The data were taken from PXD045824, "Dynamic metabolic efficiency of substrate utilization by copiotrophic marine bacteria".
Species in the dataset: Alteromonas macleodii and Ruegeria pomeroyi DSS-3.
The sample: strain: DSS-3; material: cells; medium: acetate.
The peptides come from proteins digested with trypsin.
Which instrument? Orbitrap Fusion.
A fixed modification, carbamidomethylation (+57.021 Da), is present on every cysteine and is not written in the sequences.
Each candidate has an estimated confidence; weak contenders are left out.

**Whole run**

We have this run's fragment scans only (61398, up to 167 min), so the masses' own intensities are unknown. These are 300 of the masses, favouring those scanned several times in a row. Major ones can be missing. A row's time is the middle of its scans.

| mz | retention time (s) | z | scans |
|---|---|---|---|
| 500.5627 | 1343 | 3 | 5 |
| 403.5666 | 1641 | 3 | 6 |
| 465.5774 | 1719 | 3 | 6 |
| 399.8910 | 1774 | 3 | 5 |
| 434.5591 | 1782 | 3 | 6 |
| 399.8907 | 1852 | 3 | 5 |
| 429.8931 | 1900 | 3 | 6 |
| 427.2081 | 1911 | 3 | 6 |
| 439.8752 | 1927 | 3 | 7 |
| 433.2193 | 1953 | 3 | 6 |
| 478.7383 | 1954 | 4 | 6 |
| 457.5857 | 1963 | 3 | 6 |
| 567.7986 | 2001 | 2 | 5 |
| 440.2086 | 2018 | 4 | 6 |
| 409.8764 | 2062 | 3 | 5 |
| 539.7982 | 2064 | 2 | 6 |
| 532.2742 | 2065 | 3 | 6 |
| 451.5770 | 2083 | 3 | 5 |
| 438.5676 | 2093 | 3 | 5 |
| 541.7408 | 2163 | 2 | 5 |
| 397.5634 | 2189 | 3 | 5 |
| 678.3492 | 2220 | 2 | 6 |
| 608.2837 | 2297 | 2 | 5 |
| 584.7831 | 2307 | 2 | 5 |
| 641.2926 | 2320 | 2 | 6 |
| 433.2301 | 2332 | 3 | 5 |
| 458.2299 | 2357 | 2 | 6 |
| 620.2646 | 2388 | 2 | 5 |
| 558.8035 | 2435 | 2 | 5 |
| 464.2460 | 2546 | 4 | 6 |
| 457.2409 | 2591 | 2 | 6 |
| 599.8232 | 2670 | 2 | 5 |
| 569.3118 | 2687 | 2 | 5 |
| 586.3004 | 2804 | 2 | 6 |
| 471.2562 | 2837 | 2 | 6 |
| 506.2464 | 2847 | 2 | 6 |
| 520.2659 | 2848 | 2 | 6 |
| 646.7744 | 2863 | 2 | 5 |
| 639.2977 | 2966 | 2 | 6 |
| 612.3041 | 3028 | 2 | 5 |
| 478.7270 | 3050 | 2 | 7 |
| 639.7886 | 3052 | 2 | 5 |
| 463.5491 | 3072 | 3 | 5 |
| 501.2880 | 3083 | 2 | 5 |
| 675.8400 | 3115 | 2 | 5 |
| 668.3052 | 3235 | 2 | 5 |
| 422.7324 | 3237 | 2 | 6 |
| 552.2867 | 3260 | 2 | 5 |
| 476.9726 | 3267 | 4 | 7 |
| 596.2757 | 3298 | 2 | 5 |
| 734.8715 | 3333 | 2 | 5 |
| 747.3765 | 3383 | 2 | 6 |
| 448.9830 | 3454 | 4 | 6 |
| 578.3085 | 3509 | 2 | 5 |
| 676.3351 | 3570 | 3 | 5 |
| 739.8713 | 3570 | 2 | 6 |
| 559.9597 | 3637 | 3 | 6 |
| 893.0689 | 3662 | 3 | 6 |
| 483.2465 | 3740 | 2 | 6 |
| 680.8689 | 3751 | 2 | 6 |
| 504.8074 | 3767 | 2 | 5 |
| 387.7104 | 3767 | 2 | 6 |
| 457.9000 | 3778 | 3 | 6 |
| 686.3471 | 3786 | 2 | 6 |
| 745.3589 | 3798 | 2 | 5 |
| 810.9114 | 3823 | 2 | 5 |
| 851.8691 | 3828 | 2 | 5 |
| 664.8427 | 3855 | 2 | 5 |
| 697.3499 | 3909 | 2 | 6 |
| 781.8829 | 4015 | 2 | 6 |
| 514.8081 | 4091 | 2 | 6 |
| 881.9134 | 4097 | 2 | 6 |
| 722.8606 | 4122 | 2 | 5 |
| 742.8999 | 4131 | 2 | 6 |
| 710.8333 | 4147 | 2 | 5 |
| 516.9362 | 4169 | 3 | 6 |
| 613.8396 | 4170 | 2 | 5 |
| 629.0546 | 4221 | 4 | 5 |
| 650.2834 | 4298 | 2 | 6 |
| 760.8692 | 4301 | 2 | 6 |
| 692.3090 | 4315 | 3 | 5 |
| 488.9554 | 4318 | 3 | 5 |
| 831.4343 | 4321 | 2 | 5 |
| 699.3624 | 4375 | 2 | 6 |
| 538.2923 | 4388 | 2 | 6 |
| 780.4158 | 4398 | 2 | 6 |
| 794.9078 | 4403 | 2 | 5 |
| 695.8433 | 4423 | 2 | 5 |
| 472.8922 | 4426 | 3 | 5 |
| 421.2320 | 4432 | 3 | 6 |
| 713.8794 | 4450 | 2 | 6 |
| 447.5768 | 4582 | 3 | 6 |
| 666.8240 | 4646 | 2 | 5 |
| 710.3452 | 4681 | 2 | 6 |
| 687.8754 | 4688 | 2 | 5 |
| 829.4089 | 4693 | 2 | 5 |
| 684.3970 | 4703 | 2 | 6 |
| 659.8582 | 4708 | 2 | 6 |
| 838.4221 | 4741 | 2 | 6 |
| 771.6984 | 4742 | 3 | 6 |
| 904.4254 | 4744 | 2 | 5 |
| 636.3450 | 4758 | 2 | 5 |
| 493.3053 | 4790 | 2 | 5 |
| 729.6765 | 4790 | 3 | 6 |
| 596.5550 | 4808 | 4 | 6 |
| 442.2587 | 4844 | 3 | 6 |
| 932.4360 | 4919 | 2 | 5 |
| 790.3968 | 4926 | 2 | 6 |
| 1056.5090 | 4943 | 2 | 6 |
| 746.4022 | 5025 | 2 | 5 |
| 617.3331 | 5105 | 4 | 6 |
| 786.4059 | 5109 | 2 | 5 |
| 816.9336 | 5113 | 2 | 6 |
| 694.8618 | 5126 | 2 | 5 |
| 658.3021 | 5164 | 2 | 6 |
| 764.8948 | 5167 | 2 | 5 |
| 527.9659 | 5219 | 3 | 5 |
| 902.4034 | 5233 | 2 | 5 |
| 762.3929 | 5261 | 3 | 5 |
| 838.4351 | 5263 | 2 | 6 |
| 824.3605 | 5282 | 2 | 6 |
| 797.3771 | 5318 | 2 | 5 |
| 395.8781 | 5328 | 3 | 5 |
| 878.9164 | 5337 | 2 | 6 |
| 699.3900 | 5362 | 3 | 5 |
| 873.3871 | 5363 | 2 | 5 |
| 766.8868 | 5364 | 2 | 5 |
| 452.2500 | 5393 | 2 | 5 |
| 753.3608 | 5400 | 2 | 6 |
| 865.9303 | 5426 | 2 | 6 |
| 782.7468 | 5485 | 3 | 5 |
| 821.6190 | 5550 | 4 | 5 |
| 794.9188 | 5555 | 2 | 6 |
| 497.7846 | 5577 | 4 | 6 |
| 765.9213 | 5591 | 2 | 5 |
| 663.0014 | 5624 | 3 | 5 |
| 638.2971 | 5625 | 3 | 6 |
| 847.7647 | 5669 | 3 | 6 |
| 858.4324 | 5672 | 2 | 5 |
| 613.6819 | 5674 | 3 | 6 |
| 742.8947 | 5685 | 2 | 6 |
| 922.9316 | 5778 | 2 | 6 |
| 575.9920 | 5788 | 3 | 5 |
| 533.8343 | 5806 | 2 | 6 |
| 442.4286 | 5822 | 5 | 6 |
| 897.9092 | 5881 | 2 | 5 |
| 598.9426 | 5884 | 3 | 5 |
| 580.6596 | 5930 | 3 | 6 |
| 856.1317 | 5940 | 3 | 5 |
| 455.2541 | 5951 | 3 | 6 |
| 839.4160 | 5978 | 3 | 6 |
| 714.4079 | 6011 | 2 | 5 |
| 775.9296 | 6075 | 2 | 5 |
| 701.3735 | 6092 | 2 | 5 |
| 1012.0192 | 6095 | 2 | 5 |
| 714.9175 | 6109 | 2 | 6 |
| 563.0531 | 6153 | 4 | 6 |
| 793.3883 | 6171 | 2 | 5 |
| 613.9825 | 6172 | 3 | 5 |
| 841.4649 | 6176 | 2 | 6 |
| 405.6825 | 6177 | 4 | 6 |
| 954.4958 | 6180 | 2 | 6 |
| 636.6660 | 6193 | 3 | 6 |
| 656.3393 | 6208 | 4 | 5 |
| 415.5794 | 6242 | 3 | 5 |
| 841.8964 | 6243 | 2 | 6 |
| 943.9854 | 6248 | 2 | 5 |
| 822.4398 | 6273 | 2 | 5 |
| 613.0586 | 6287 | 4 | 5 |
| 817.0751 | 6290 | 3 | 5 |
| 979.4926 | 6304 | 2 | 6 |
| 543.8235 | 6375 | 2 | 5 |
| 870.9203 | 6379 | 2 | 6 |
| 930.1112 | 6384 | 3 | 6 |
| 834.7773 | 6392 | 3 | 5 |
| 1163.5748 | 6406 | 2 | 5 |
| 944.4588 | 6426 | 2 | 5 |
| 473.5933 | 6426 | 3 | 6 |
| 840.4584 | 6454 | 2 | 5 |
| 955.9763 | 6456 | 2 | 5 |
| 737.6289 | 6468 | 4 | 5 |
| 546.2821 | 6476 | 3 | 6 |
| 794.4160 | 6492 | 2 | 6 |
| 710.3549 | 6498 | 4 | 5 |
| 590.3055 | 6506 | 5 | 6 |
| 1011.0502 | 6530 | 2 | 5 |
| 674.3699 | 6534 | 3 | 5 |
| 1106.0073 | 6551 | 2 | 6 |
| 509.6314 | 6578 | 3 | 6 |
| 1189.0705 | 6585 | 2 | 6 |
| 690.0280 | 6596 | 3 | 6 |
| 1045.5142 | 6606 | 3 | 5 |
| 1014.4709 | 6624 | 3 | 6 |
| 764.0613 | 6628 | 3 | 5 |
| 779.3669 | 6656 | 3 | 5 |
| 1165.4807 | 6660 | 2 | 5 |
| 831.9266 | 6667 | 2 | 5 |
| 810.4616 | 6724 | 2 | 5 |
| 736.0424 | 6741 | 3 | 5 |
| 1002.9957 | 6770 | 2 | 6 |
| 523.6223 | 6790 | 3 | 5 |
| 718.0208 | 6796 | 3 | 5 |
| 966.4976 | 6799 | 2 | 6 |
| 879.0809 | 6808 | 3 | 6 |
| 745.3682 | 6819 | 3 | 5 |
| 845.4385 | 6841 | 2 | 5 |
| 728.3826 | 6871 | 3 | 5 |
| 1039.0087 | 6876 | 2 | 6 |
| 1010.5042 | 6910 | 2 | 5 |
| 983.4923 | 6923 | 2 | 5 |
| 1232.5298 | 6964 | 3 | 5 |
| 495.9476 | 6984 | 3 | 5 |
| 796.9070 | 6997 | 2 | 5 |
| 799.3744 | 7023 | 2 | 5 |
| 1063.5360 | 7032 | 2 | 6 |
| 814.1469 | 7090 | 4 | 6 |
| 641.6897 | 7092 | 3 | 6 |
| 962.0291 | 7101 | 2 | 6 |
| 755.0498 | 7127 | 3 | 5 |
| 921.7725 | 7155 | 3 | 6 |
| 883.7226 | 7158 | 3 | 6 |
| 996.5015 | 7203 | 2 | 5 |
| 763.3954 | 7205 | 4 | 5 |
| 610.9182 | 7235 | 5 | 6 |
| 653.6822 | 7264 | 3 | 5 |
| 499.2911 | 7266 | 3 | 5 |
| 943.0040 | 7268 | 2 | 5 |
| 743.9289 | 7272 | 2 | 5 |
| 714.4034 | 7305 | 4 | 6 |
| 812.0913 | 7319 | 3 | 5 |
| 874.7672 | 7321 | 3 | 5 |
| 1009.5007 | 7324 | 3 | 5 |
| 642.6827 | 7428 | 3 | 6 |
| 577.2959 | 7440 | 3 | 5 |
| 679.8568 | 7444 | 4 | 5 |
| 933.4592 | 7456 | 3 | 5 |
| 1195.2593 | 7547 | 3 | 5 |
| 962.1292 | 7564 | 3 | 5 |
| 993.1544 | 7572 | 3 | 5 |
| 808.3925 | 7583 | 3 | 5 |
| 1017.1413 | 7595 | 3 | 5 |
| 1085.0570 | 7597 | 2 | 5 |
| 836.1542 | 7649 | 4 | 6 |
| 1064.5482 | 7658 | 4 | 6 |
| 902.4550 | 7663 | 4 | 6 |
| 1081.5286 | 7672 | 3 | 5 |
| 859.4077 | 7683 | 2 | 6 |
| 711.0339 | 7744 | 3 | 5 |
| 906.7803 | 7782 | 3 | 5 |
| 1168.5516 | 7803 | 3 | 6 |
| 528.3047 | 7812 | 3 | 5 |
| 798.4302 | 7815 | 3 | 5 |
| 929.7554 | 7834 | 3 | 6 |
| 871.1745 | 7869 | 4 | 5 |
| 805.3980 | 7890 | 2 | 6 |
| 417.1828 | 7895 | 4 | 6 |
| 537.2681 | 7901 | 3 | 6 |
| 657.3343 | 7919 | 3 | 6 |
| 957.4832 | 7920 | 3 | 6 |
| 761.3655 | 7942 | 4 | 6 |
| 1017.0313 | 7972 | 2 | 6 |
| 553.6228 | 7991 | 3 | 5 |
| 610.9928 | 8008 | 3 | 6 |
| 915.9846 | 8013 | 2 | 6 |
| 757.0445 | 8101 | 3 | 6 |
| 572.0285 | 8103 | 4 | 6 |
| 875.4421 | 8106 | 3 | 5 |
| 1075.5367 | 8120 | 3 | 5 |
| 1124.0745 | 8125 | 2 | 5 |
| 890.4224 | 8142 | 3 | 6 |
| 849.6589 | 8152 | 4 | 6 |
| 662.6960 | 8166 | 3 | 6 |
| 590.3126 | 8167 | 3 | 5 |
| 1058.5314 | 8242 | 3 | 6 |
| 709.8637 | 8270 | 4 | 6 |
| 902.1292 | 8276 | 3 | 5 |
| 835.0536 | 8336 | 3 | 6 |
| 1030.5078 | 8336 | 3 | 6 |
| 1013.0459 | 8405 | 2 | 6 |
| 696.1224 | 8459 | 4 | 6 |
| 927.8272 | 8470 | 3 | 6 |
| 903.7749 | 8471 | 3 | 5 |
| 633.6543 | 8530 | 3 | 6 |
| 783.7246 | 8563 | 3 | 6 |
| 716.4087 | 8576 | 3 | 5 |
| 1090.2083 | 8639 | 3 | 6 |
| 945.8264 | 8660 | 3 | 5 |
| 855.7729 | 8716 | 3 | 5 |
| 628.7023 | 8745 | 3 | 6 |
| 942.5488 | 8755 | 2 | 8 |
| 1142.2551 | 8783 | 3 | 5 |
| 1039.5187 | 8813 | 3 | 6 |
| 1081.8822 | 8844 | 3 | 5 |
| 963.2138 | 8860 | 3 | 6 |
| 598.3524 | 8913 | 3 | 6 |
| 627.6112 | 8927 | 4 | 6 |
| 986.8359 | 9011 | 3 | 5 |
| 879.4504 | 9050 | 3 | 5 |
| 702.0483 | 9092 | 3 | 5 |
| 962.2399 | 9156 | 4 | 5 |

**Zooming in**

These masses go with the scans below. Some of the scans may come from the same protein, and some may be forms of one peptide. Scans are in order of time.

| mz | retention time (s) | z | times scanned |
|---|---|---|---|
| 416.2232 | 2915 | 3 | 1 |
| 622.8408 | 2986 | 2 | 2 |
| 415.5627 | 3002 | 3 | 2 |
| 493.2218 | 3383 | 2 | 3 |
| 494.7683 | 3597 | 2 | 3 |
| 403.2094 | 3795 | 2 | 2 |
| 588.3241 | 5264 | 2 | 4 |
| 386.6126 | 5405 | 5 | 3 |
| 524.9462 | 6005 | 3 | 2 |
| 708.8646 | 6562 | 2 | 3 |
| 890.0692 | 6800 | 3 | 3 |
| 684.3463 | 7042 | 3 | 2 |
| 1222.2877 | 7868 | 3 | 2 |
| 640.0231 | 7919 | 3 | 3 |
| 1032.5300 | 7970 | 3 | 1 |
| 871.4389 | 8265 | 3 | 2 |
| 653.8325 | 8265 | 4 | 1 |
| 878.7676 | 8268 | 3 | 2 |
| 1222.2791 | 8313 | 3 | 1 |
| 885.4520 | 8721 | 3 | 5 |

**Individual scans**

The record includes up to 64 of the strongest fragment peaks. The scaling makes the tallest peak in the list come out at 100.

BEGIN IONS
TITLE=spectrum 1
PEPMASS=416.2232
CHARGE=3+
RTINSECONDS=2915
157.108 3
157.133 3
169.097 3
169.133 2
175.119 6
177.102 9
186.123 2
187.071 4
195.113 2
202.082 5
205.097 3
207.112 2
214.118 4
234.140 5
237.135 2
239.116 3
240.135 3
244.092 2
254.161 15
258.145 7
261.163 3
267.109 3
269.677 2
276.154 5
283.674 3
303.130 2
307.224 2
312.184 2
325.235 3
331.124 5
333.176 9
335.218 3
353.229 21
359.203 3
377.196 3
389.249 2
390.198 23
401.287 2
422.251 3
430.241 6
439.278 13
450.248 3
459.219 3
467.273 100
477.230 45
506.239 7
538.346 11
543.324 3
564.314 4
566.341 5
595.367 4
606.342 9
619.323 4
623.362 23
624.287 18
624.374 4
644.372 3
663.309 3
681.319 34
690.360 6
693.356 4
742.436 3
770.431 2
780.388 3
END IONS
Peptide call: RPVNVGFSGGEK - firm
Protein: FeS assembly ATPase SufC (sufC, Q5LRV5)
Ions assigned: 177.102: GF-CO internal | 187.071: GE internal | 202.082: SGG internal | 205.097: GF internal | 234.140: b4++ | 237.135: b2-NH3 | 239.116: y5++ | 244.092: GGE internal | 254.161: b2 | 258.145: y2-H2O | 276.154: y2 | 283.674: b5++ | 312.184: b6++ | 325.235: a3 | 331.124: SGGE internal | 333.176: y3 | 335.218: b3-H2O | 353.229: b3 | 390.198: y4 | 439.278: a4 | 450.248: b4-NH3 | 459.219: y5-H2O | 467.273: b4 | 477.230: y5 | 538.346: a5 | 566.341: b5 | 595.367: a6 | 606.342: b6-NH3 | 623.362: b6 | 663.309: y7-H2O | 681.319: y7 | 742.436: a7 | 770.431: b7 | 780.388: y8
Likely also present: AAAIEAMR, 2+, precursor 416.72. Ions: 175.119: y1 | 214.118: b3 | 377.196: y3 | 506.239: y4 | 619.323: y5 | 690.360: y6

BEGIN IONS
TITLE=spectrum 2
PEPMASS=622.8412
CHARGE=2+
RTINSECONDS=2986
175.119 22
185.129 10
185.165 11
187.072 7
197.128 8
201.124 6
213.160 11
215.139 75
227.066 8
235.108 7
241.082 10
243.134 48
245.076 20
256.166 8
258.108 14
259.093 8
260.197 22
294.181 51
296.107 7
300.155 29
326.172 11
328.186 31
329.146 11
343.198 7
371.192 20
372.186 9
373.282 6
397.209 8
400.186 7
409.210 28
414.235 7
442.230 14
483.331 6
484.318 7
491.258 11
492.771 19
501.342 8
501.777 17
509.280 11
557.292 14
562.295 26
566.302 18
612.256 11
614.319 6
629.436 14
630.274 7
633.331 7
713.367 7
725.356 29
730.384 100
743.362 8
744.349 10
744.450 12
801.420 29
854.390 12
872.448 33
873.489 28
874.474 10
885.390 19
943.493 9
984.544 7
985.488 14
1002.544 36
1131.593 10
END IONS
Peptide call: LEEEDKQILK - firm
Protein: FeS assembly ATPase SufC (sufC, Q5LRV5)
Ions assigned: 215.139: a2 | 243.134: b2 | 260.197: y2 | 372.186: DKQ internal | 373.282: y3 | 483.331: y4-H2O | 484.318: y4-NH3 | 492.771: y8-H2O++ | 501.342: y4 | 501.777: y8++ | 557.292: y9-H2O++ | 566.302: y9++ | 614.319: parent-NH3++ | 629.436: y5 | 744.349: b6 | 744.450: y6 | 854.390: b7-H2O | 873.489: y7 | 984.544: y8-H2O | 985.488: b8 | 1002.544: y8 | 1131.593: y9
Likely also present: ADLAAAPGTAASAR, 2+, precursor 621.83. Ions: 175.119: y1 | 187.072: b2 | 300.155: b3 | 371.192: b4 | 442.230: b5 | 633.331: y7 | 730.384: y8 | 801.420: y9 | 943.493: y11

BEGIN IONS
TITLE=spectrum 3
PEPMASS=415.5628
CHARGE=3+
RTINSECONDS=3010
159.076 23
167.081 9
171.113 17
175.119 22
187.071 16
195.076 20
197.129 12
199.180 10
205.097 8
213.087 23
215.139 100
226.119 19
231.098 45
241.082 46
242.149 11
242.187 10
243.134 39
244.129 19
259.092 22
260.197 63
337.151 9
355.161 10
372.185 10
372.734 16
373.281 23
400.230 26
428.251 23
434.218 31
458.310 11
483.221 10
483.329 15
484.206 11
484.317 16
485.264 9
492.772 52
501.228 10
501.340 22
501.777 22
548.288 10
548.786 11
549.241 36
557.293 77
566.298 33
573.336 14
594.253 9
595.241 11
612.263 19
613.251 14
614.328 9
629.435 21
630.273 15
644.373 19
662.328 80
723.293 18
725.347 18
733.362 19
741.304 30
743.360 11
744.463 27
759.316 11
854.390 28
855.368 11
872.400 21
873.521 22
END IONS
Same neutral mass as scan 2, in a different charge state and at about the same time. Recurring here: scan 2's b2, y2, y3, y4, y5, y6, y8++ and y9++.
Peptide call: LEEEDKQILK - firm
Protein: FeS assembly ATPase SufC (sufC, Q5LRV5)
Ions assigned: 215.139: a2 | 231.098: EE-CO internal | 241.082: EE-H2O internal | 242.149: QI internal | 242.187: y2-H2O | 243.134: b2 | 244.129: DK internal | 259.092: EE internal | 260.197: y2 | 372.185: DKQ internal | 372.734: y6++ | 373.281: y3 | 428.251: y7-H2O++ | 483.329: y4-H2O | 484.317: y4-NH3 | 492.772: y8-H2O++ | 501.228: EDKQ internal | 501.340: y4 | 501.777: y8++ | 557.293: y9-H2O++ | 566.298: y9++ | 629.435: y5 | 744.463: y6 | 854.390: b7-H2O | 855.368: b7-NH3 | 872.400: b7

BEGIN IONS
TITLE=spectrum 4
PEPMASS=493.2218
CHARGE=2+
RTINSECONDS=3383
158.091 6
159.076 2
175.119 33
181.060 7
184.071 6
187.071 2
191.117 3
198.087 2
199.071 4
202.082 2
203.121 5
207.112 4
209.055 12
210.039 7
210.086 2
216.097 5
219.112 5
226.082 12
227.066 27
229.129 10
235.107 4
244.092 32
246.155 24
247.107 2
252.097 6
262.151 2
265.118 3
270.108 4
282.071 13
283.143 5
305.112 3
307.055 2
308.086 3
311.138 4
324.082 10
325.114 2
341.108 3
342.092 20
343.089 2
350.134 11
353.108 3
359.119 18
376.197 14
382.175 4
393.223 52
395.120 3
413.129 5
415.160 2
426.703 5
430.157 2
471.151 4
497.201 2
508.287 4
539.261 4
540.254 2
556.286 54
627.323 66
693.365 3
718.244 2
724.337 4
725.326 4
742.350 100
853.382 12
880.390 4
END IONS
Peptide call: DQDAYFAR - firm
Protein: Small ribosomal subunit protein uS9 (rspI, Q5LSS4)
Ions assigned: 158.091: y1-NH3 | 159.076: DA-CO internal | 175.119: y1 | 187.071: DA internal | 191.117: FA-CO internal | 207.112: AY-CO internal | 216.097: a2 | 219.112: FA internal | 226.082: b2-H2O | 227.066: b2-NH3 | 229.129: y2-NH3 | 235.107: AY internal | 244.092: b2 | 246.155: y2 | 283.143: YF-CO internal | 311.138: YF internal | 341.108: b3-H2O | 342.092: b3-NH3 | 350.134: DAY internal | 359.119: b3 | 376.197: y3-NH3 | 382.175: AYF internal | 393.223: y3 | 413.129: b4-NH3 | 426.703: y7-H2O++ | 430.157: b4 | 497.201: DAYF internal | 539.261: y4-NH3 | 556.286: y4 | 627.323: y5 | 724.337: y6-H2O | 725.326: y6-NH3 | 742.350: y6 | 853.382: y7-NH3

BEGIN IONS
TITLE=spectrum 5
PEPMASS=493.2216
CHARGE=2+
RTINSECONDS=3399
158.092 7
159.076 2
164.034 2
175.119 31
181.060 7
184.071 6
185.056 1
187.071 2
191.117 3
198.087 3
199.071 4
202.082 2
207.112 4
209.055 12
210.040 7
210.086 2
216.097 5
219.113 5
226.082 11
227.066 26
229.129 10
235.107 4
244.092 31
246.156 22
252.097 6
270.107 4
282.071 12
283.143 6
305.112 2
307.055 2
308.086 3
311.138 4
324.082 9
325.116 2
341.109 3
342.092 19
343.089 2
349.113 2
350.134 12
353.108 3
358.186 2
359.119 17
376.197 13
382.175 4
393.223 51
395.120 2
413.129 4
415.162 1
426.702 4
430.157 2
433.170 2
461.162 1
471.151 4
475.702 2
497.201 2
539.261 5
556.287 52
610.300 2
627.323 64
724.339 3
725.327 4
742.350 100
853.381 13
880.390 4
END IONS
Same precursor as scan 4 and at about the same time. Shared peaks include scan 4's b3, b4, y1, y2, y3, y4, y5 and y6.
Peptide call: DQDAYFAR - firm
Protein: Small ribosomal subunit protein uS9 (rspI, Q5LSS4)
Ions assigned: 158.092: y1-NH3 | 159.076: DA-CO internal | 175.119: y1 | 187.071: DA internal | 191.117: FA-CO internal | 207.112: AY-CO internal | 216.097: a2 | 219.113: FA internal | 226.082: b2-H2O | 227.066: b2-NH3 | 229.129: y2-NH3 | 235.107: AY internal | 244.092: b2 | 246.156: y2 | 283.143: YF-CO internal | 311.138: YF internal | 341.109: b3-H2O | 342.092: b3-NH3 | 350.134: DAY internal | 359.119: b3 | 376.197: y3-NH3 | 382.175: AYF internal | 393.223: y3 | 413.129: b4-NH3 | 426.702: y7-H2O++ | 430.157: b4 | 497.201: DAYF internal | 539.261: y4-NH3 | 556.287: y4 | 610.300: y5-NH3 | 627.323: y5 | 724.339: y6-H2O | 725.327: y6-NH3 | 742.350: y6 | 853.381: y7-NH3

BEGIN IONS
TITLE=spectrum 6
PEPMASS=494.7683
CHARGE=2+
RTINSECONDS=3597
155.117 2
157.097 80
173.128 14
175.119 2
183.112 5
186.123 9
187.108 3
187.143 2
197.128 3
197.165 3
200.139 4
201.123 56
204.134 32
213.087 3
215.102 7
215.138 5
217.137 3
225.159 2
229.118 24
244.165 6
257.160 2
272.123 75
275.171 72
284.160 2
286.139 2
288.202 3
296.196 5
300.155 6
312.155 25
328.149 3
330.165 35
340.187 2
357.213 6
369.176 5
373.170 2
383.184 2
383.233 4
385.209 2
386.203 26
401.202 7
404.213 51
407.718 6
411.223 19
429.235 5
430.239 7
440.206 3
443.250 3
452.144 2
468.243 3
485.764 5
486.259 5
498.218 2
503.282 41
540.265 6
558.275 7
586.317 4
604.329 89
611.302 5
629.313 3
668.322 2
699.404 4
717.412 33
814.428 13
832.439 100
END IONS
Peptide call: GVDLTVEAGK - firm
Protein: FeS assembly ATPase SufC (sufC, Q5LRV5)
Ions assigned: 157.097: b2 | 173.128: TV-CO internal | 183.112: TV-H2O internal | 186.123: y2-H2O | 187.108: y2-NH3 | 187.143: LT-CO internal | 197.128: LT-H2O internal | 201.123: TV internal | 204.134: y2 | 215.102: VD internal | 215.138: LT internal | 229.118: DL internal | 257.160: y3-H2O | 272.123: b3 | 275.171: y3 | 300.155: VEA internal | 312.155: DLT-H2O internal | 330.165: DLT internal | 357.213: a4 | 385.209: b4 | 386.203: y4-H2O | 401.202: TVEA internal | 404.213: y4 | 407.718: y8-H2O++ | 429.235: VDLT internal | 443.250: LTVE internal | 468.243: b5-H2O | 485.764: parent-H2O++ | 486.259: b5 | 503.282: y5 | 586.317: y6-H2O | 604.329: y6 | 699.404: y7-H2O | 717.412: y7 | 814.428: y8-H2O | 832.439: y8

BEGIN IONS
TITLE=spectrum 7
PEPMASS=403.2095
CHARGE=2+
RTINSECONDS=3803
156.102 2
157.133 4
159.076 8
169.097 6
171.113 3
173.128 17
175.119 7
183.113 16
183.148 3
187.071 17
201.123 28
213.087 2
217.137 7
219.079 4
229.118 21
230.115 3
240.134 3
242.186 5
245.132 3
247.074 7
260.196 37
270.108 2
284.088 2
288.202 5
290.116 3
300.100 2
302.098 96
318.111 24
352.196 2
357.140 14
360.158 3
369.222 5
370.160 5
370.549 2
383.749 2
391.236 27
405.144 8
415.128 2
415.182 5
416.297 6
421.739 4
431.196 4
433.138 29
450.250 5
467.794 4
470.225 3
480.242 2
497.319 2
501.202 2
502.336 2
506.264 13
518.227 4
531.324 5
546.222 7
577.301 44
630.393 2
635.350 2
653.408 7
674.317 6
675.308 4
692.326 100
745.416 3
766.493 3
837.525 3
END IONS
Peptide call: IDADMLK - firm
Protein: FeS assembly ATPase SufC (sufC, Q5LRV5)
Ions assigned: 159.076: DA-CO internal | 187.071: DA internal | 201.123: a2 | 217.137: ML-CO internal | 219.079: DM-CO internal | 229.118: b2 | 242.186: y2-H2O | 245.132: ML internal | 247.074: DM internal | 260.196: y2 | 302.098: DAD internal | 318.111: ADM internal | 360.158: DML internal | 391.236: y3 | 415.182: b4 | 431.196: ADML internal | 433.138: DADM internal | 506.264: y4 | 518.227: a5 | 546.222: b5 | 577.301: y5 | 674.317: y6-H2O | 692.326: y6
Likely also present: SIAPAIGVKPPR, 3+, precursor 402.58. Ions: 175.119: y1 | 369.222: y3 | 497.319: y4 | 653.408: y6 | 766.493: y7 | 837.525: y8

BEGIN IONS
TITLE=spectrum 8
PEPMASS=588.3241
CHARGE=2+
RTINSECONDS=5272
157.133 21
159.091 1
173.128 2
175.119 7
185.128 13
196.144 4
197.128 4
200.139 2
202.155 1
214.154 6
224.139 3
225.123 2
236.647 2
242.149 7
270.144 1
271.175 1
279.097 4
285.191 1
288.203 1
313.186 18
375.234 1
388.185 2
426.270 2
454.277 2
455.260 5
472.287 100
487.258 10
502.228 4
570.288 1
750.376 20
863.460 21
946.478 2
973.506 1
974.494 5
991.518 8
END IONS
Peptide call: ALQLYDPSLR - firm
Protein: Small ribosomal subunit protein uS9 (rspI, Q5LSS4)
Ions assigned: 157.133: a2 | 175.119: y1 | 185.128: b2 | 214.154: LQ-CO internal | 242.149: LQ internal | 271.175: y2-NH3 | 279.097: YD internal | 285.191: a3 | 288.203: y2 | 313.186: b3 | 375.234: y3 | 426.270: b4 | 454.277: y4-H2O | 455.260: y4-NH3 | 472.287: y4 | 487.258: y8-H2O++ | 570.288: y5-NH3 | 750.376: y6 | 863.460: y7 | 973.506: y8-H2O | 974.494: y8-NH3 | 991.518: y8

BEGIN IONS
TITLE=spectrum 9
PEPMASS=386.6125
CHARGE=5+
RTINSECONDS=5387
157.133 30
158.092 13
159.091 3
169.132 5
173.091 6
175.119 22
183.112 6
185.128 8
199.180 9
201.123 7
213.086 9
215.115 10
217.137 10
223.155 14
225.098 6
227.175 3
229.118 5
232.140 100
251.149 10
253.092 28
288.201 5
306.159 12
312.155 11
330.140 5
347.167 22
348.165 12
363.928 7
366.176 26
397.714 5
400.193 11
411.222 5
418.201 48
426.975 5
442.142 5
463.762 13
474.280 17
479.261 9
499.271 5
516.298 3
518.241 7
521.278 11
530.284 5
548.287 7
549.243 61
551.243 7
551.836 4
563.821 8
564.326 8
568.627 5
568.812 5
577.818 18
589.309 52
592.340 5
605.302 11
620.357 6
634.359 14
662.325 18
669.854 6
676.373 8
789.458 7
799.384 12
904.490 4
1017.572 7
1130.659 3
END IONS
Peptide call: LLDHIKPDVVHIMADGR - firm
Protein: FeS assembly ATPase SufC (sufC, Q5LRV5)
Ions assigned: 158.092: y1-NH3 | 175.119: y1 | 199.180: a2 | 201.123: LD-CO internal | 213.086: PD internal | 215.115: y2-NH3 | 223.155: HI-CO internal | 225.098: DH-CO internal | 227.175: b2 | 229.118: LD internal | 232.140: y2 | 251.149: HI internal | 253.092: DH internal | 312.155: PDV internal | 330.140: y3-NH3 | 347.167: y3 | 366.176: LDH internal | 400.193: y7++ | 411.222: PDVV internal | 418.201: y4 | 479.261: b4 | 499.271: y9++ | 516.298: b9++ | 549.243: y5 | 592.340: b5 | 605.302: y11++ | 634.359: b11++ | 662.325: y6 | 799.384: y7 | 1130.659: b10

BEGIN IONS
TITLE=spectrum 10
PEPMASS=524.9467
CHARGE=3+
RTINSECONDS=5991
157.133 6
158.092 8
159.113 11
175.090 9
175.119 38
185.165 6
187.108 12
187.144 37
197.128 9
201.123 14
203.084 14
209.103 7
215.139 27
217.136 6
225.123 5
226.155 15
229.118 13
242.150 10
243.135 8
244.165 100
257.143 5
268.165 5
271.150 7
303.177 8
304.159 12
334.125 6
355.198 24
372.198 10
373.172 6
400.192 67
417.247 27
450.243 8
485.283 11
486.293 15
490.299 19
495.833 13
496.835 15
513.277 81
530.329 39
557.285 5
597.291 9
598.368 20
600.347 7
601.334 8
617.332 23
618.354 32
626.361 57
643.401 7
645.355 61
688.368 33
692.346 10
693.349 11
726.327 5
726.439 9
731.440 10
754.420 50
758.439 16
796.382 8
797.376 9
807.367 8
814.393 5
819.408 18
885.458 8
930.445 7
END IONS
Peptide call: RNEILQMAMLEPK - firm
Protein: FeS assembly ATPase SufC (sufC, Q5LRV5)
Ions assigned: 175.090: MA-CO internal | 187.108: y3++ | 203.084: MA internal | 215.139: EI-CO internal | 225.123: EI-H2O internal | 226.155: y2-H2O | 242.150: LQ internal | 243.135: EI internal | 244.165: y2 | 257.143: b4++ | 271.150: b2 | 334.125: MAM internal | 355.198: y3-H2O | 372.198: a3 | 400.192: b3 | 485.283: a4 | 486.293: y4 | 513.277: b4 | 598.368: a5 | 617.332: y5 | 626.361: b5 | 688.368: y6 | 754.420: b6 | 819.408: y7 | 885.458: b7 | 930.445: y8-NH3

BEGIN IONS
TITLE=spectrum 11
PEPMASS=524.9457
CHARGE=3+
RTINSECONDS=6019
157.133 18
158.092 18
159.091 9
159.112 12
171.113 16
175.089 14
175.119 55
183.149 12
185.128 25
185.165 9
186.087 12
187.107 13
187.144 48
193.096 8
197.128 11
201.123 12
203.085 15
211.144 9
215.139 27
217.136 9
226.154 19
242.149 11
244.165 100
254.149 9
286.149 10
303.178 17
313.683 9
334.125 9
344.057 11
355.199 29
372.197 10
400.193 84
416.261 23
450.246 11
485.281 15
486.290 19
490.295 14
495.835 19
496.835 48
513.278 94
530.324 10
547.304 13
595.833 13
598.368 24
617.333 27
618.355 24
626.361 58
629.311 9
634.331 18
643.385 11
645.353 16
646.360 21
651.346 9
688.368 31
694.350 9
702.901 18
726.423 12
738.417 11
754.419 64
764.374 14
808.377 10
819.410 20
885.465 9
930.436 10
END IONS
Same precursor as scan 10 and at about the same time. Recurring here: that scan's b6, b7, y2, y3++, y4, y5, y6 and y7.
Peptide call: RNEILQMAMLEPK - firm
Protein: FeS assembly ATPase SufC (sufC, Q5LRV5)
Ions assigned: 175.089: MA-CO internal | 187.107: y3++ | 203.085: MA internal | 226.154: y2-H2O | 242.149: LQ internal | 244.165: y2 | 313.683: b5++ | 334.125: MAM internal | 355.199: y3-H2O | 372.197: a3 | 400.193: b3 | 485.281: a4 | 486.290: y4 | 513.278: b4 | 598.368: a5 | 617.333: y5 | 626.361: b5 | 688.368: y6 | 726.423: a6 | 754.419: b6 | 819.410: y7 | 885.465: b7 | 930.436: y8-NH3

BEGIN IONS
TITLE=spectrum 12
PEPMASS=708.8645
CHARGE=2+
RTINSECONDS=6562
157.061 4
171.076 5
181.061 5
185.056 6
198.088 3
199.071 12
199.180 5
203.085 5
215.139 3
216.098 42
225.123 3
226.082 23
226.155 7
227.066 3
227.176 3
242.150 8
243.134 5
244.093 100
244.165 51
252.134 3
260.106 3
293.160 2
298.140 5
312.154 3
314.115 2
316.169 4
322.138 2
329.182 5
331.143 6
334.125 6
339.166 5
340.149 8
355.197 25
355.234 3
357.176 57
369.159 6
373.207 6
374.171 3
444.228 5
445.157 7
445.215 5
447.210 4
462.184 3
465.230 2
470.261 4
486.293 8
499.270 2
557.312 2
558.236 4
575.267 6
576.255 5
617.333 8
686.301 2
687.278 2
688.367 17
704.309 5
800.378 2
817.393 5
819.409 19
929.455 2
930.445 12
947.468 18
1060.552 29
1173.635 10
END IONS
Relative to scan 11, the neutral mass is about 156.10 Da lighter. Shared peaks include that scan's y2, y4, y5, y6 and y7. Shifted by that mass: that scan's b3 to 244.093 (b2 here), b4 to 357.176 (b3 here), b5 to 470.261 (b4 here).
Peptide call: NEILQMAMLEPK - firm
Protein: FeS assembly ATPase SufC (sufC, Q5LRV5)
Ions assigned: 199.180: IL-CO internal | 203.085: MA internal | 215.139: EI-CO internal | 216.098: a2 | 225.123: EI-H2O internal | 226.082: b2-H2O | 226.155: y2-H2O | 227.066: b2-NH3 | 227.176: IL internal | 242.150: LQ internal | 243.134: EI internal | 244.093: b2 | 244.165: y2 | 260.106: QM internal | 316.169: AML internal | 329.182: a3 | 331.143: QMA internal | 334.125: MAM internal | 339.166: b3-H2O | 340.149: b3-NH3 | 355.197: y3-H2O | 355.234: ILQ internal | 357.176: b3 | 373.207: y3 | 444.228: LQMA internal | 447.210: MAML internal | 462.184: QMAM internal | 465.230: y8-H2O++ | 470.261: b4 | 486.293: y4 | 617.333: y5 | 688.367: y6 | 819.409: y7 | 929.455: y8-H2O | 930.445: y8-NH3 | 947.468: y8 | 1060.552: y9 | 1173.635: y10

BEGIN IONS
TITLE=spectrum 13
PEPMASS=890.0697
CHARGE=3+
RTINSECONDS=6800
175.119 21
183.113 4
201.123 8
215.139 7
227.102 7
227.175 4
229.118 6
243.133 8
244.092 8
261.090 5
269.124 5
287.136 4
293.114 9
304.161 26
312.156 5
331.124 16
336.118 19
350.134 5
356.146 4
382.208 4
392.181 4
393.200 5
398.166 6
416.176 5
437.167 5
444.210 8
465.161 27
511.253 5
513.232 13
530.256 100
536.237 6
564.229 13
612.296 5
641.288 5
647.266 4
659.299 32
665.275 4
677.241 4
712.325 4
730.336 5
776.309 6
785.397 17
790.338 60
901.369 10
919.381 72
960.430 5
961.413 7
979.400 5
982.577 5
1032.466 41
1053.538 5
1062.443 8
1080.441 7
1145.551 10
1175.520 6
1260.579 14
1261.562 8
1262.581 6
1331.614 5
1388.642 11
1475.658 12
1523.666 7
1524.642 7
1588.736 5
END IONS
Peptide call: DGYEVTEGGATLSGADLLEMEPEER - firm
Protein: FeS assembly ATPase SufC (sufC, Q5LRV5)
Ions assigned: 175.119: y1 | 183.113: VT-H2O internal | 201.123: VT internal | 215.139: TL internal | 227.102: EP internal | 227.175: LL internal | 229.118: EV internal | 243.133: LE internal | 244.092: EGG internal | 261.090: EM internal | 287.136: y2-NH3 | 293.114: YE internal | 304.161: y2 | 331.124: SGAD internal | 336.118: b3 | 350.134: GYE internal | 356.146: EPE internal | 392.181: YEV internal | 416.176: y3-NH3 | 437.167: a4 | 465.161: b4 | 513.232: y4-NH3 | 530.256: y4 | 536.237: a5 | 564.229: b5 | 641.288: y5-H2O | 647.266: b6-H2O | 659.299: y5 | 665.275: b6 | 776.309: b7-H2O | 790.338: y6 | 901.369: y7-H2O | 919.381: y7 | 979.400: b10 | 1032.466: y8 | 1062.443: b11-H2O | 1080.441: b11 | 1145.551: y9 | 1175.520: b12-H2O | 1260.579: y10 | 1331.614: y11 | 1388.642: y12 | 1475.658: y13

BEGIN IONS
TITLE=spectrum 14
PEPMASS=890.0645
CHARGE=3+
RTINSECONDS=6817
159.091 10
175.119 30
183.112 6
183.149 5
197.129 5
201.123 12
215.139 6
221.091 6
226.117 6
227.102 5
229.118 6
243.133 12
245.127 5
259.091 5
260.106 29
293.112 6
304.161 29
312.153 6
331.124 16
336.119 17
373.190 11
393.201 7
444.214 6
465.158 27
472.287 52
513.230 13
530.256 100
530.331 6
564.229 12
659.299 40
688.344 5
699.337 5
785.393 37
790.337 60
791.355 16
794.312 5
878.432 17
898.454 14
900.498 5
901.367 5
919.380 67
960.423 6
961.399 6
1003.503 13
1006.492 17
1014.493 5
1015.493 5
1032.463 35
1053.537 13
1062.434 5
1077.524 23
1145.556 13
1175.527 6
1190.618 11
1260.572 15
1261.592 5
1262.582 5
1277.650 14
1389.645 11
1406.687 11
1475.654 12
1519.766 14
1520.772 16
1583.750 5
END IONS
The same precursor as scan 13 and at about the same time. The peaks in common include scan 13's y4, y5, y6, y7, y8, y9, y10 and y13.
Peptide call: DGYEVTEGGATLSGADLLEMEPEER - firm
Protein: FeS assembly ATPase SufC (sufC, Q5LRV5)
Ions assigned: 175.119: y1 | 183.112: VT-H2O internal | 197.129: TL-H2O internal | 201.123: VT internal | 215.139: TL internal | 221.091: GY internal | 227.102: EP internal | 229.118: EV internal | 243.133: LE internal | 259.091: EE internal | 293.112: YE internal | 304.161: y2 | 331.124: SGAD internal | 336.119: b3 | 465.158: b4 | 513.230: y4-NH3 | 530.256: y4 | 564.229: b5 | 659.299: y5 | 790.337: y6 | 794.312: b7 | 901.367: y7-H2O | 919.380: y7 | 961.399: b10-H2O | 1032.463: y8 | 1062.434: b11-H2O | 1145.556: y9 | 1175.527: b12-H2O | 1260.572: y10 | 1475.654: y13
Likely also present: MQLESLAQSGFDPLSR, 2+, precursor 889.94. Ions: 260.106: b2 | 373.190: b3 | 472.287: y4 | 878.432: y8 | 1006.492: y9 | 1077.524: y10 | 1190.618: y11 | 1277.650: y12 | 1406.687: y13 | 1519.766: y14

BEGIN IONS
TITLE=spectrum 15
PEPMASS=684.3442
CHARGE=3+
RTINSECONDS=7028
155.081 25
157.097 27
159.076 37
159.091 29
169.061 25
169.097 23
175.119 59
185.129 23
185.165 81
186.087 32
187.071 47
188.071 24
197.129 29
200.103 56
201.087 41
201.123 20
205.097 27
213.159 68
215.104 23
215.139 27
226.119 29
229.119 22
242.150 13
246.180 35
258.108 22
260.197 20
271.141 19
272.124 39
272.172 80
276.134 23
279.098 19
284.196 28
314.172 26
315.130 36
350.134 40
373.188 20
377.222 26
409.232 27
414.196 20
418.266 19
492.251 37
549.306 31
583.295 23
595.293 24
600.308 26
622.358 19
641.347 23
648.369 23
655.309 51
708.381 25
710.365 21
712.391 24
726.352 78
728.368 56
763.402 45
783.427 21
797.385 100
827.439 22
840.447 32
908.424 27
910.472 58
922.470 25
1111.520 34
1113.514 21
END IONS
Peptide call: QPFQVAGVEGQFDVMATVK - firm
Protein: Small ribosomal subunit protein uS9 (rspI, Q5LSS4)
Ions assigned: 201.123: y4-NH3++ | 226.119: b2 | 246.180: y2 | 315.130: EGQ internal | 373.188: b3 | 414.196: VEGQ internal | 418.266: y4 | 549.306: y5 | 583.295: b5-NH3 | 600.308: b5 | 648.369: y6 | 710.365: b7-H2O | 726.352: y14++ | 728.368: b7 | 763.402: y7 | 827.439: b8 | 910.472: y8
Likely also present: VLAELDAAGVDAQAAYDMVK, 3+, precursor 684.01. Ions: 213.159: b2 | 284.196: b3 | 377.222: y3 | 492.251: y4 | 641.347: b6 | 655.309: y5 | 712.391: b7 | 783.427: b8 | 797.385: y7 | 840.447: b9

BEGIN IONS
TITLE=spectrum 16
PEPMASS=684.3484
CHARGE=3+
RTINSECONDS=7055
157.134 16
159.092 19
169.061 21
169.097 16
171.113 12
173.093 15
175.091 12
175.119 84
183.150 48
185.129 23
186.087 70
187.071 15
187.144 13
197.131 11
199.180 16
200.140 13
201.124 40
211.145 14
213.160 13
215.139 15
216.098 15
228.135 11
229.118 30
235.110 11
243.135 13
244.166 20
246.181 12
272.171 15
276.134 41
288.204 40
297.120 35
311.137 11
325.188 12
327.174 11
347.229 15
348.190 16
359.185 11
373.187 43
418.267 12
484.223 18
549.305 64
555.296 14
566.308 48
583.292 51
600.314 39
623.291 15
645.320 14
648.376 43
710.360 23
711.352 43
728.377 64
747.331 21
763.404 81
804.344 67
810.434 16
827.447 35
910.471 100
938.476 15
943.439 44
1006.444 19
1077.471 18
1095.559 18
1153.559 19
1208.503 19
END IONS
The same precursor as scan 15 and at about the same time. The peaks in common include scan 15's b7, b8, y2, y4, y5, y6, y7 and y8.
Peptide call: QPFQVAGVEGQFDVMATVK - firm
Protein: Small ribosomal subunit protein uS9 (rspI, Q5LSS4)
Ions assigned: 169.061: EG-H2O internal | 171.113: VA internal | 173.093: AT internal | 186.087: GQ internal | 187.071: EG internal | 200.140: QV-CO internal | 201.124: y4-NH3++ | 228.135: QV internal | 229.118: VE internal | 246.181: y2 | 276.134: FQ internal | 347.229: y3 | 373.187: b3 | 418.267: y4 | 484.223: b4-NH3 | 549.305: y5 | 583.292: b5-NH3 | 600.314: b5 | 648.376: y6 | 710.360: b7-H2O | 711.352: b7-NH3 | 728.377: b7 | 763.404: y7 | 827.447: b8 | 910.471: y8 | 938.476: b9-H2O | 1095.559: y10

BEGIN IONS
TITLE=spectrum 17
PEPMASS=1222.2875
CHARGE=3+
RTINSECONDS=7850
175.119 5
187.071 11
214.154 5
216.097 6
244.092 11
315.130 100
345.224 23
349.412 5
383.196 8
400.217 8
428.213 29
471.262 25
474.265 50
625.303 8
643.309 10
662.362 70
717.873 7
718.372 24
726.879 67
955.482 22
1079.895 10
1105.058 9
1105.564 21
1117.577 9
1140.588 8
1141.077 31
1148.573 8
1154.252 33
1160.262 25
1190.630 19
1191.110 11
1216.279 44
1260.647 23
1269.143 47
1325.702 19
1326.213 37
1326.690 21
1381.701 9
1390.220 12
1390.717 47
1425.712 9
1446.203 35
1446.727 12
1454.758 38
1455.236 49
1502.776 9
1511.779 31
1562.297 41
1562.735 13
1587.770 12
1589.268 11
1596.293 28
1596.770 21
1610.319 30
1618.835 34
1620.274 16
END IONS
Peptide call: ADQINTLEELSAVAGLESLAADEPREPVRDELGR via the M+1 peak - fair; else ADQINTLEELSAVAGLETVAADEPREPVRDELGR via the M+1 peak - speculative
Protein: Small ribosomal subunit protein uS9 (rspI, Q5LSS4), if the peptide is right
Ions assigned for the leading candidate: 175.119: y1 | 187.071: b2 | 216.097: NT internal | 244.092: DQ internal | 315.130: b3 | 345.224: y3 | 400.217: a4 | 428.213: b4 | 471.262: y8++ | 474.265: y4 | 625.303: b6-H2O | 643.309: b6 | 662.362: y11++ | 717.873: y12-H2O++ | 718.372: y12-NH3++ | 726.879: y12++ | 955.482: y17++ | 1105.058: y20++ | 1105.564: y20++ isotope | 1140.588: y21++ | 1216.279: parent-NH3+++ | 1260.647: y24-NH3++ | 1269.143: y24++ | 1325.702: y25++ | 1326.213: y25++ isotope | 1381.701: y26-NH3++ | 1390.220: y26++ | 1390.717: y26++ isotope | 1446.203: y27-NH3++ | 1454.758: y27++ | 1502.776: y28-NH3++ | 1610.319: y30-NH3++ | 1618.835: y30++

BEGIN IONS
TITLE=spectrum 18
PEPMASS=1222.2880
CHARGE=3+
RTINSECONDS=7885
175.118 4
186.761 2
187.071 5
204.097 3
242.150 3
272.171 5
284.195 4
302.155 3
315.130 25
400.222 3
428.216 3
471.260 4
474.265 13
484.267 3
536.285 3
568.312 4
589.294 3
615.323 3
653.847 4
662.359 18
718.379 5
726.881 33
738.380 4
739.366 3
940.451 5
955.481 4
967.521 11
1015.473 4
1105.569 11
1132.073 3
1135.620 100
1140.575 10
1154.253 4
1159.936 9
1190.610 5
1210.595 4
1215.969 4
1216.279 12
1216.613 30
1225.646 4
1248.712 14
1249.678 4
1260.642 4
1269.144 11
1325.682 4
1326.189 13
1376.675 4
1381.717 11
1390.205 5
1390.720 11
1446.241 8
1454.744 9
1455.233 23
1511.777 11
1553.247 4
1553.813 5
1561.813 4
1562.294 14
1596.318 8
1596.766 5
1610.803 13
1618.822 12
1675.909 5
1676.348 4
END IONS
Peptide call: ADQINTLEELSAVAGLESLAADEPREPVRDELGR via the M+1 peak - fair; else ADQINTLEELSAVAGLETVAADEPREPVRDELGR via the M+1 peak - speculative
Protein: Small ribosomal subunit protein uS9 (rspI, Q5LSS4), if the peptide is right
Ions assigned for the leading candidate: 175.118: y1 | 187.071: b2 | 242.150: QI internal | 315.130: b3 | 428.216: b4 | 471.260: y8++ | 474.265: y4 | 589.294: y5 | 653.847: y11-NH3++ | 662.359: y11++ | 718.379: y12-NH3++ | 726.881: y12++ | 738.380: b7-H2O | 739.366: b7-NH3 | 955.481: y17++ | 1132.073: y21-NH3++ | 1140.575: y21++ | 1159.936: y32+++ | 1215.969: parent-H2O+++ | 1216.279: parent-NH3+++ | 1216.613: y23-H2O++ | 1225.646: y23++ | 1260.642: y24-NH3++ | 1269.144: y24++ | 1325.682: y25++ | 1326.189: y25++ isotope | 1381.717: y26-NH3++ | 1390.205: y26++ | 1446.241: y27-NH3++ | 1454.744: y27++ | 1561.813: y29++ | 1618.822: y30++

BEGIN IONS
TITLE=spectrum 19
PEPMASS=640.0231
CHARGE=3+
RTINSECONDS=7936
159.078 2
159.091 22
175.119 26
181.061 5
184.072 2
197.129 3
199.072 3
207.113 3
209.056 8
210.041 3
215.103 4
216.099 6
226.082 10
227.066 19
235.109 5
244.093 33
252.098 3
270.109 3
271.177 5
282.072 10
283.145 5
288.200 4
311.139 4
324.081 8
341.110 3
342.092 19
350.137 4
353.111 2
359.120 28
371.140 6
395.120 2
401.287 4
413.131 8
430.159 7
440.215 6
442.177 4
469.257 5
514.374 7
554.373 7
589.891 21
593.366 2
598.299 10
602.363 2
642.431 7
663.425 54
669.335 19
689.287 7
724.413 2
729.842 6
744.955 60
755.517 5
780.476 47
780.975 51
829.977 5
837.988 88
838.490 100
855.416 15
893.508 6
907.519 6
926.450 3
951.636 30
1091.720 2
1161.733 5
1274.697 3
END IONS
Relative to scan 4, this peptide measures about 932.62 Da heavier. The peaks in common include scan 4's b2, b3, b4 and y1.
Peptide call: DQDAYFARPVLQLILR - firm
Protein: Small ribosomal subunit protein uS9 (rspI, Q5LSS4)
Ions assigned: 175.119: y1 | 197.129: PV internal | 207.113: AY-CO internal | 216.099: a2 | 226.082: b2-H2O | 227.066: b2-NH3 | 235.109: AY internal | 244.093: b2 | 271.177: y2-NH3 | 283.145: YF-CO internal | 288.200: y2 | 311.139: YF internal | 341.110: b3-H2O | 342.092: b3-NH3 | 350.137: DAY internal | 359.120: b3 | 401.287: y3 | 413.131: b4-NH3 | 430.159: b4 | 514.374: y4 | 554.373: y9++ | 589.891: y10++ | 642.431: y5 | 663.425: y11++ | 744.955: y12++ | 755.517: y6 | 780.476: y13++ | 780.975: y13++ isotope | 837.988: y14++ | 838.490: y14++ isotope | 893.508: y15-NH3++ | 951.636: y8

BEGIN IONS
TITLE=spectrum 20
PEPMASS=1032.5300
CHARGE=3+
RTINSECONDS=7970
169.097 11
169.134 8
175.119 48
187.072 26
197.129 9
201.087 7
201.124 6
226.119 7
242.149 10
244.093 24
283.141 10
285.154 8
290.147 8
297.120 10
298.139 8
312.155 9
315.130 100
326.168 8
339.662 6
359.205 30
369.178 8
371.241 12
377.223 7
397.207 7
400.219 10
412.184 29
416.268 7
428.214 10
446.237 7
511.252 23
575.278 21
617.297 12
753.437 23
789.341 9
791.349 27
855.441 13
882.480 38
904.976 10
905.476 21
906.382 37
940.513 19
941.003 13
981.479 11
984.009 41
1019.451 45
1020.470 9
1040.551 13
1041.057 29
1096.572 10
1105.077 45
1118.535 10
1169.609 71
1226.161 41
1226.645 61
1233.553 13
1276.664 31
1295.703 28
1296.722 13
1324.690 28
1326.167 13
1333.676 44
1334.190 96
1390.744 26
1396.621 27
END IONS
Peptide call: ADQINTLEELSAVAGLESLAADEPREPVR via the M+2 peak - tentative; else ADQINTLEELSAVAGLETVAADEPREPVR via the M+2 peak - speculative
Protein: Small ribosomal subunit protein uS9 (rspI, Q5LSS4), if the peptide is right
Ions assigned for the leading candidate: 169.134: PV-CO internal | 175.119: y1 | 187.072: b2 | 197.129: PV internal | 201.124: LS internal | 242.149: QI internal | 244.093: DQ internal | 297.120: b3-H2O | 315.130: b3 | 371.241: y3 | 377.223: y6++ | 400.219: a4 | 428.214: b4 | 753.437: y6 | 855.441: y16++ | 882.480: y7 | 904.976: y17++ | 905.476: y17++ isotope | 984.009: y19++ | 1040.551: y20++ | 1041.057: y20++ isotope | 1096.572: y21-NH3++ | 1105.077: y21++ | 1169.609: y22++ | 1276.664: y24++ | 1324.690: y25-H2O++ | 1333.676: y25++

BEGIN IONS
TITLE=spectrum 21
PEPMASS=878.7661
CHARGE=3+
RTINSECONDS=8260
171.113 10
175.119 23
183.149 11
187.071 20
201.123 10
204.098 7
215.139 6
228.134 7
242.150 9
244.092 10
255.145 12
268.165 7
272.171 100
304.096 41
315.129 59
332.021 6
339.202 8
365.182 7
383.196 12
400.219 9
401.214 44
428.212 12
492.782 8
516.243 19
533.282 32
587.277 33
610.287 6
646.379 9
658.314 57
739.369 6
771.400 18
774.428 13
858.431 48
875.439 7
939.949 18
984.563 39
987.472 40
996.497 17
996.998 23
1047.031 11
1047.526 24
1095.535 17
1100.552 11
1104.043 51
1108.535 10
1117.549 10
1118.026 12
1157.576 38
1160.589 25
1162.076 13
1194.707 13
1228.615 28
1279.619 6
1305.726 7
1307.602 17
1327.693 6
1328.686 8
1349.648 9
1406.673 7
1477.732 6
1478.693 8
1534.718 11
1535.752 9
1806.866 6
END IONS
Peptide call: ADQINTLEELSAVAGLESLAADEPR plus a sodium ion in place of a proton (+21.982 Da), site not determined - good
Protein: Small ribosomal subunit protein uS9 (rspI, Q5LSS4)
Ions assigned: 171.113: AV internal | 175.119: y1 | 187.071: b2 | 201.123: LS internal | 215.139: TL internal | 228.134: IN internal | 242.150: QI internal | 244.092: DQ internal | 255.145: y2-NH3 | 272.171: y2 | 315.129: b3 | 400.219: a4 | 401.214: y3 | 428.212: b4 | 516.243: y4 | 587.277: y5 | 658.314: y6 | 739.369: b7-NH3 | 771.400: y7 | 858.431: y8 | 875.439: y17++ | 939.949: y18++ | 987.472: y9 | 996.497: y19++ | 996.998: y19++ isotope | 1047.031: y20++ | 1047.526: y20++ isotope | 1095.535: y21-NH3++ | 1100.552: y10 | 1104.043: y21++ | 1157.576: y11 | 1160.589: y22++ | 1228.615: y12 | 1279.619: a12 | 1307.602: b12 | 1327.693: y13 | 1328.686: y13 isotope | 1406.673: b13 | 1534.718: b15

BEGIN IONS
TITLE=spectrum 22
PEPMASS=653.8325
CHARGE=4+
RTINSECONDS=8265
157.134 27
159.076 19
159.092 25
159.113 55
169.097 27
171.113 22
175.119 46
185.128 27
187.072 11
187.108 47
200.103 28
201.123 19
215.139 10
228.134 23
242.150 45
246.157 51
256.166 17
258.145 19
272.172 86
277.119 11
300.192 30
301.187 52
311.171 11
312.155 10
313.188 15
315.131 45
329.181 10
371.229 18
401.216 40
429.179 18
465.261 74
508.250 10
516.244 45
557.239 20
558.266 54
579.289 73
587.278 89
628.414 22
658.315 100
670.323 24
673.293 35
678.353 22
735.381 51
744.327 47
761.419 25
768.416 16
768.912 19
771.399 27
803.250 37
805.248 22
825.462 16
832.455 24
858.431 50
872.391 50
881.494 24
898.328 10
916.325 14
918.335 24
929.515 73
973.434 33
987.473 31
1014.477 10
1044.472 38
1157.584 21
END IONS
Compared with scan 21, the neutral mass is about 21.98 Da lighter. Recurring here: that scan's y3, y4, y5, y6, y7, y8, y9 and y11.
Peptide call: ADQINTLEELSAVAGLESLAADEPR - good
Protein: Small ribosomal subunit protein uS9 (rspI, Q5LSS4)
Ions assigned: 159.076: a2 | 175.119: y1 | 187.072: b2 | 228.134: VAG internal | 242.150: AVA internal | 256.166: LAA internal | 258.145: SAV internal | 272.172: y2 | 311.171: INT-H2O internal | 315.131: b3 | 329.181: INT internal | 401.216: y3 | 516.244: y4 | 579.289: y11++ | 587.278: y5 | 658.315: y6 | 771.399: y7 | 858.431: y8 | 987.473: y9 | 1014.477: b9 | 1157.584: y11
Likely also present: SVLALFEGVATGAADGYYR, 3+, precursor 654.00. Ions: 187.108: b2 | 300.192: b3 | 371.229: b4 | 558.266: y4 | 673.293: y5 | 744.327: y6 | 872.391: y8 | 973.434: y9 | 1044.472: y10

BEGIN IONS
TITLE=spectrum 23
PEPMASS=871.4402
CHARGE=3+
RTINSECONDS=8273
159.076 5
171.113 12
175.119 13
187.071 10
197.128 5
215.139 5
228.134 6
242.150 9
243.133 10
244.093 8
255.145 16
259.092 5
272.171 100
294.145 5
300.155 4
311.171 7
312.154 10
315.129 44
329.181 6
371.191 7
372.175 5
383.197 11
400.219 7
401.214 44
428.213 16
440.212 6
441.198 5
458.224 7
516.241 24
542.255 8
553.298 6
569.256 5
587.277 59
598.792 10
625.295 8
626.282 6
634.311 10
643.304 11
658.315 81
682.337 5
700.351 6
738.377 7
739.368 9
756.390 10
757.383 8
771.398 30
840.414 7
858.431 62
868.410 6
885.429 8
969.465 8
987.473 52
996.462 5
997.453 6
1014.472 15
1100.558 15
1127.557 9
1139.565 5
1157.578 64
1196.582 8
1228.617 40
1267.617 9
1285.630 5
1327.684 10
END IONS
The same neutral mass as scan 22, at another charge and at about the same time. The peaks in common include scan 22's y3, y4, y5, y6, y7, y8, y9 and y11.
Peptide call: ADQINTLEELSAVAGLESLAADEPR - good; else ADQINTLEELSAVAGLETVAADEPR - speculative
Protein: Small ribosomal subunit protein uS9 (rspI, Q5LSS4)
Ions assigned for the leading candidate: 159.076: a2 | 171.113: AV internal | 175.119: y1 | 187.071: b2 | 197.128: TL-H2O internal | 215.139: TL internal | 228.134: IN internal | 242.150: QI internal | 243.133: LE internal | 244.093: DQ internal | 255.145: y2-NH3 | 259.092: EE internal | 272.171: y2 | 294.145: y5++ | 300.155: GLE internal | 311.171: INT-H2O internal | 315.129: b3 | 329.181: INT internal | 371.191: AGLE internal | 372.175: LEE internal | 400.219: a4 | 401.214: y3 | 428.213: b4 | 458.224: NTLE internal | 516.241: y4 | 542.255: b5 | 587.277: y5 | 625.295: b6-H2O | 626.282: b6-NH3 | 643.304: b6 | 658.315: y6 | 738.377: b7-H2O | 739.368: b7-NH3 | 756.390: b7 | 771.398: y7 | 840.414: y8-H2O | 858.431: y8 | 868.410: b8-NH3 | 885.429: b8 | 969.465: y9-H2O | 987.473: y9 | 996.462: b9-H2O | 997.453: b9-NH3 | 1014.472: b9 | 1100.558: y10 | 1127.557: b10 | 1139.565: y11-H2O | 1157.578: y11 | 1196.582: b11-H2O | 1228.617: y12 | 1267.617: b12-H2O | 1285.630: b12 | 1327.684: y13

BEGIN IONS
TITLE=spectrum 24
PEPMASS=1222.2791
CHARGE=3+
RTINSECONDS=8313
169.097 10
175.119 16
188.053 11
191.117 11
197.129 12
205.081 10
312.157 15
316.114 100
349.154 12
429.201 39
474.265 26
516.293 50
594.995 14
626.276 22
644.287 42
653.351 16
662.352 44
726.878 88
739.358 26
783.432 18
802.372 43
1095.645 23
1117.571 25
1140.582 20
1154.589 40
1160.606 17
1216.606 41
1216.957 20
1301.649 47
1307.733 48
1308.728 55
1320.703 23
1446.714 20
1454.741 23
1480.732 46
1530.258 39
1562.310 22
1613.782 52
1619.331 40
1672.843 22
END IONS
Peptide call: ADQ[+0.9840]INTLEELSAVAGLESLAADEPREPVRDELGR - fair; else ADQIN[+0.9840]TLEELSAVAGLESLAADEPREPVRDELGR - speculative
Protein: Small ribosomal subunit protein uS9 (rspI, Q5LSS4)
Ions assigned for the leading candidate: 175.119: y1 | 197.129: PV internal | 316.114: b3 | 429.201: b4 | 474.265: y4 | 626.276: b6-H2O | 644.287: b6 | 653.351: y11-H2O++ | 662.352: y11++ | 726.878: y12++ | 739.358: b7-H2O | 1140.582: y21++ | 1216.606: parent-NH3+++ | 1454.741: y27++ | 1530.258: b29-NH3++

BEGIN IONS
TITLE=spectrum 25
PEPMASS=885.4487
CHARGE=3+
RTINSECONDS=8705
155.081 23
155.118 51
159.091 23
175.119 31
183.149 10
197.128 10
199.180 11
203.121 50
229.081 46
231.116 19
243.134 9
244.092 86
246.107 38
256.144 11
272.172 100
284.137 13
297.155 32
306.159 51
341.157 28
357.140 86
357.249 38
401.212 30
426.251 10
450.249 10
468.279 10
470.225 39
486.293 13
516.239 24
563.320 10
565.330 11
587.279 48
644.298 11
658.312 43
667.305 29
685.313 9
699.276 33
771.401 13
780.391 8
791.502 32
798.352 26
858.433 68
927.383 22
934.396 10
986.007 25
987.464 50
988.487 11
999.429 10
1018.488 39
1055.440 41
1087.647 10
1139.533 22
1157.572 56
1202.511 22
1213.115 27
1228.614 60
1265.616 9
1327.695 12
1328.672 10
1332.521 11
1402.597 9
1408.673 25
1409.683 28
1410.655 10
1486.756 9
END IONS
Relative to scan 22, the neutral mass is about 42.02 Da heavier. Recurring here: that scan's y3, y4, y5, y6, y7, y8, y9 and y11.
Peptide call: [+42.0106]-ADQINTLEELSAVAGLESLAADEPR - good
Protein: Small ribosomal subunit protein uS9 (rspI, Q5LSS4)
Ions assigned: 175.119: y1 | 229.081: b2 | 243.134: LE internal | 244.092: DQ internal | 272.172: y2 | 357.140: b3 | 401.212: y3 | 470.225: b4 | 516.239: y4 | 587.279: y5 | 658.312: y6 | 667.305: b6-H2O | 685.313: b6 | 771.401: y7 | 780.391: b7-H2O | 858.433: y8 | 987.464: y9 | 1157.572: y11 | 1228.614: y12 | 1327.695: y13 | 1408.673: b13-H2O | 1409.683: b13-NH3

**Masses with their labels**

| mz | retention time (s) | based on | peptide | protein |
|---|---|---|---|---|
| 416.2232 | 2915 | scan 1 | RPVNVGFSGGEK | sufC |
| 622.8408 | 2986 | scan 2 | LEEEDKQILK | sufC |
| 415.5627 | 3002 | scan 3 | LEEEDKQILK | sufC |
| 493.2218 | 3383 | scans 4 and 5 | DQDAYFAR | rspI |
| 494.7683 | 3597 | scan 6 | GVDLTVEAGK | sufC |
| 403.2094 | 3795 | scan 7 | IDADMLK | sufC |
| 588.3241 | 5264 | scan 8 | ALQLYDPSLR | rspI |
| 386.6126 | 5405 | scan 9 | LLDHIKPDVVHIMADGR | sufC |
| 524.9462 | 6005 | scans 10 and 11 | RNEILQMAMLEPK | sufC |
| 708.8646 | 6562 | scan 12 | NEILQMAMLEPK | sufC |
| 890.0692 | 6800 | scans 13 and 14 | DGYEVTEGGATLSGADLLEMEPEER | sufC |
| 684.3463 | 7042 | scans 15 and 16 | QPFQVAGVEGQFDVMATVK | rspI |
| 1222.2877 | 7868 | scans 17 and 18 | ADQINTLEELSAVAGLESLAADEPREPVRDELGR via the M+1 peak (uncertain) | rspI, if the peptide is right |
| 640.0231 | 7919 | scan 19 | DQDAYFARPVLQLILR | rspI |
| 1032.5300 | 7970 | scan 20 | ADQINTLEELSAVAGLESLAADEPREPVR via the M+2 peak (uncertain) | rspI, if the peptide is right |
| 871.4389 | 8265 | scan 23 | ADQINTLEELSAVAGLESLAADEPR | rspI |
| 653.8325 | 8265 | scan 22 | ADQINTLEELSAVAGLESLAADEPR | rspI |
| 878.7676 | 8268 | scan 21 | ADQINTLEELSAVAGLESLAADEPR, carrying a sodium ion in place of a proton (+21.982 Da) at an undetermined site | rspI |
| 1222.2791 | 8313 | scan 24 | ADQ[+0.9840]INTLEELSAVAGLESLAADEPREPVRDELGR (site uncertain) | rspI |
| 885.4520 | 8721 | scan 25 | [+42.0106]-ADQINTLEELSAVAGLESLAADEPR | rspI |

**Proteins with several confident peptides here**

- Scans 1, 2, 3, 6, 7, 9, 10, 11, 12, 13 and 14: 8 peptides of FeS assembly ATPase SufC (sufC, Q5LRV5). These scans cover residues 11-30, 53-77, 135-153, 155-167 and 209-225 of its 251 residues.
- Scans 4, 5, 8, 15, 16, 19, 21, 22, 23, 24 and 25: 6 peptides of Small ribosomal subunit protein uS9 (rspI, Q5LSS4). These scans cover residues 2-35, 64-98 and 116-125 of its 160 residues. Scans 17, 18 and 20 may belong here too.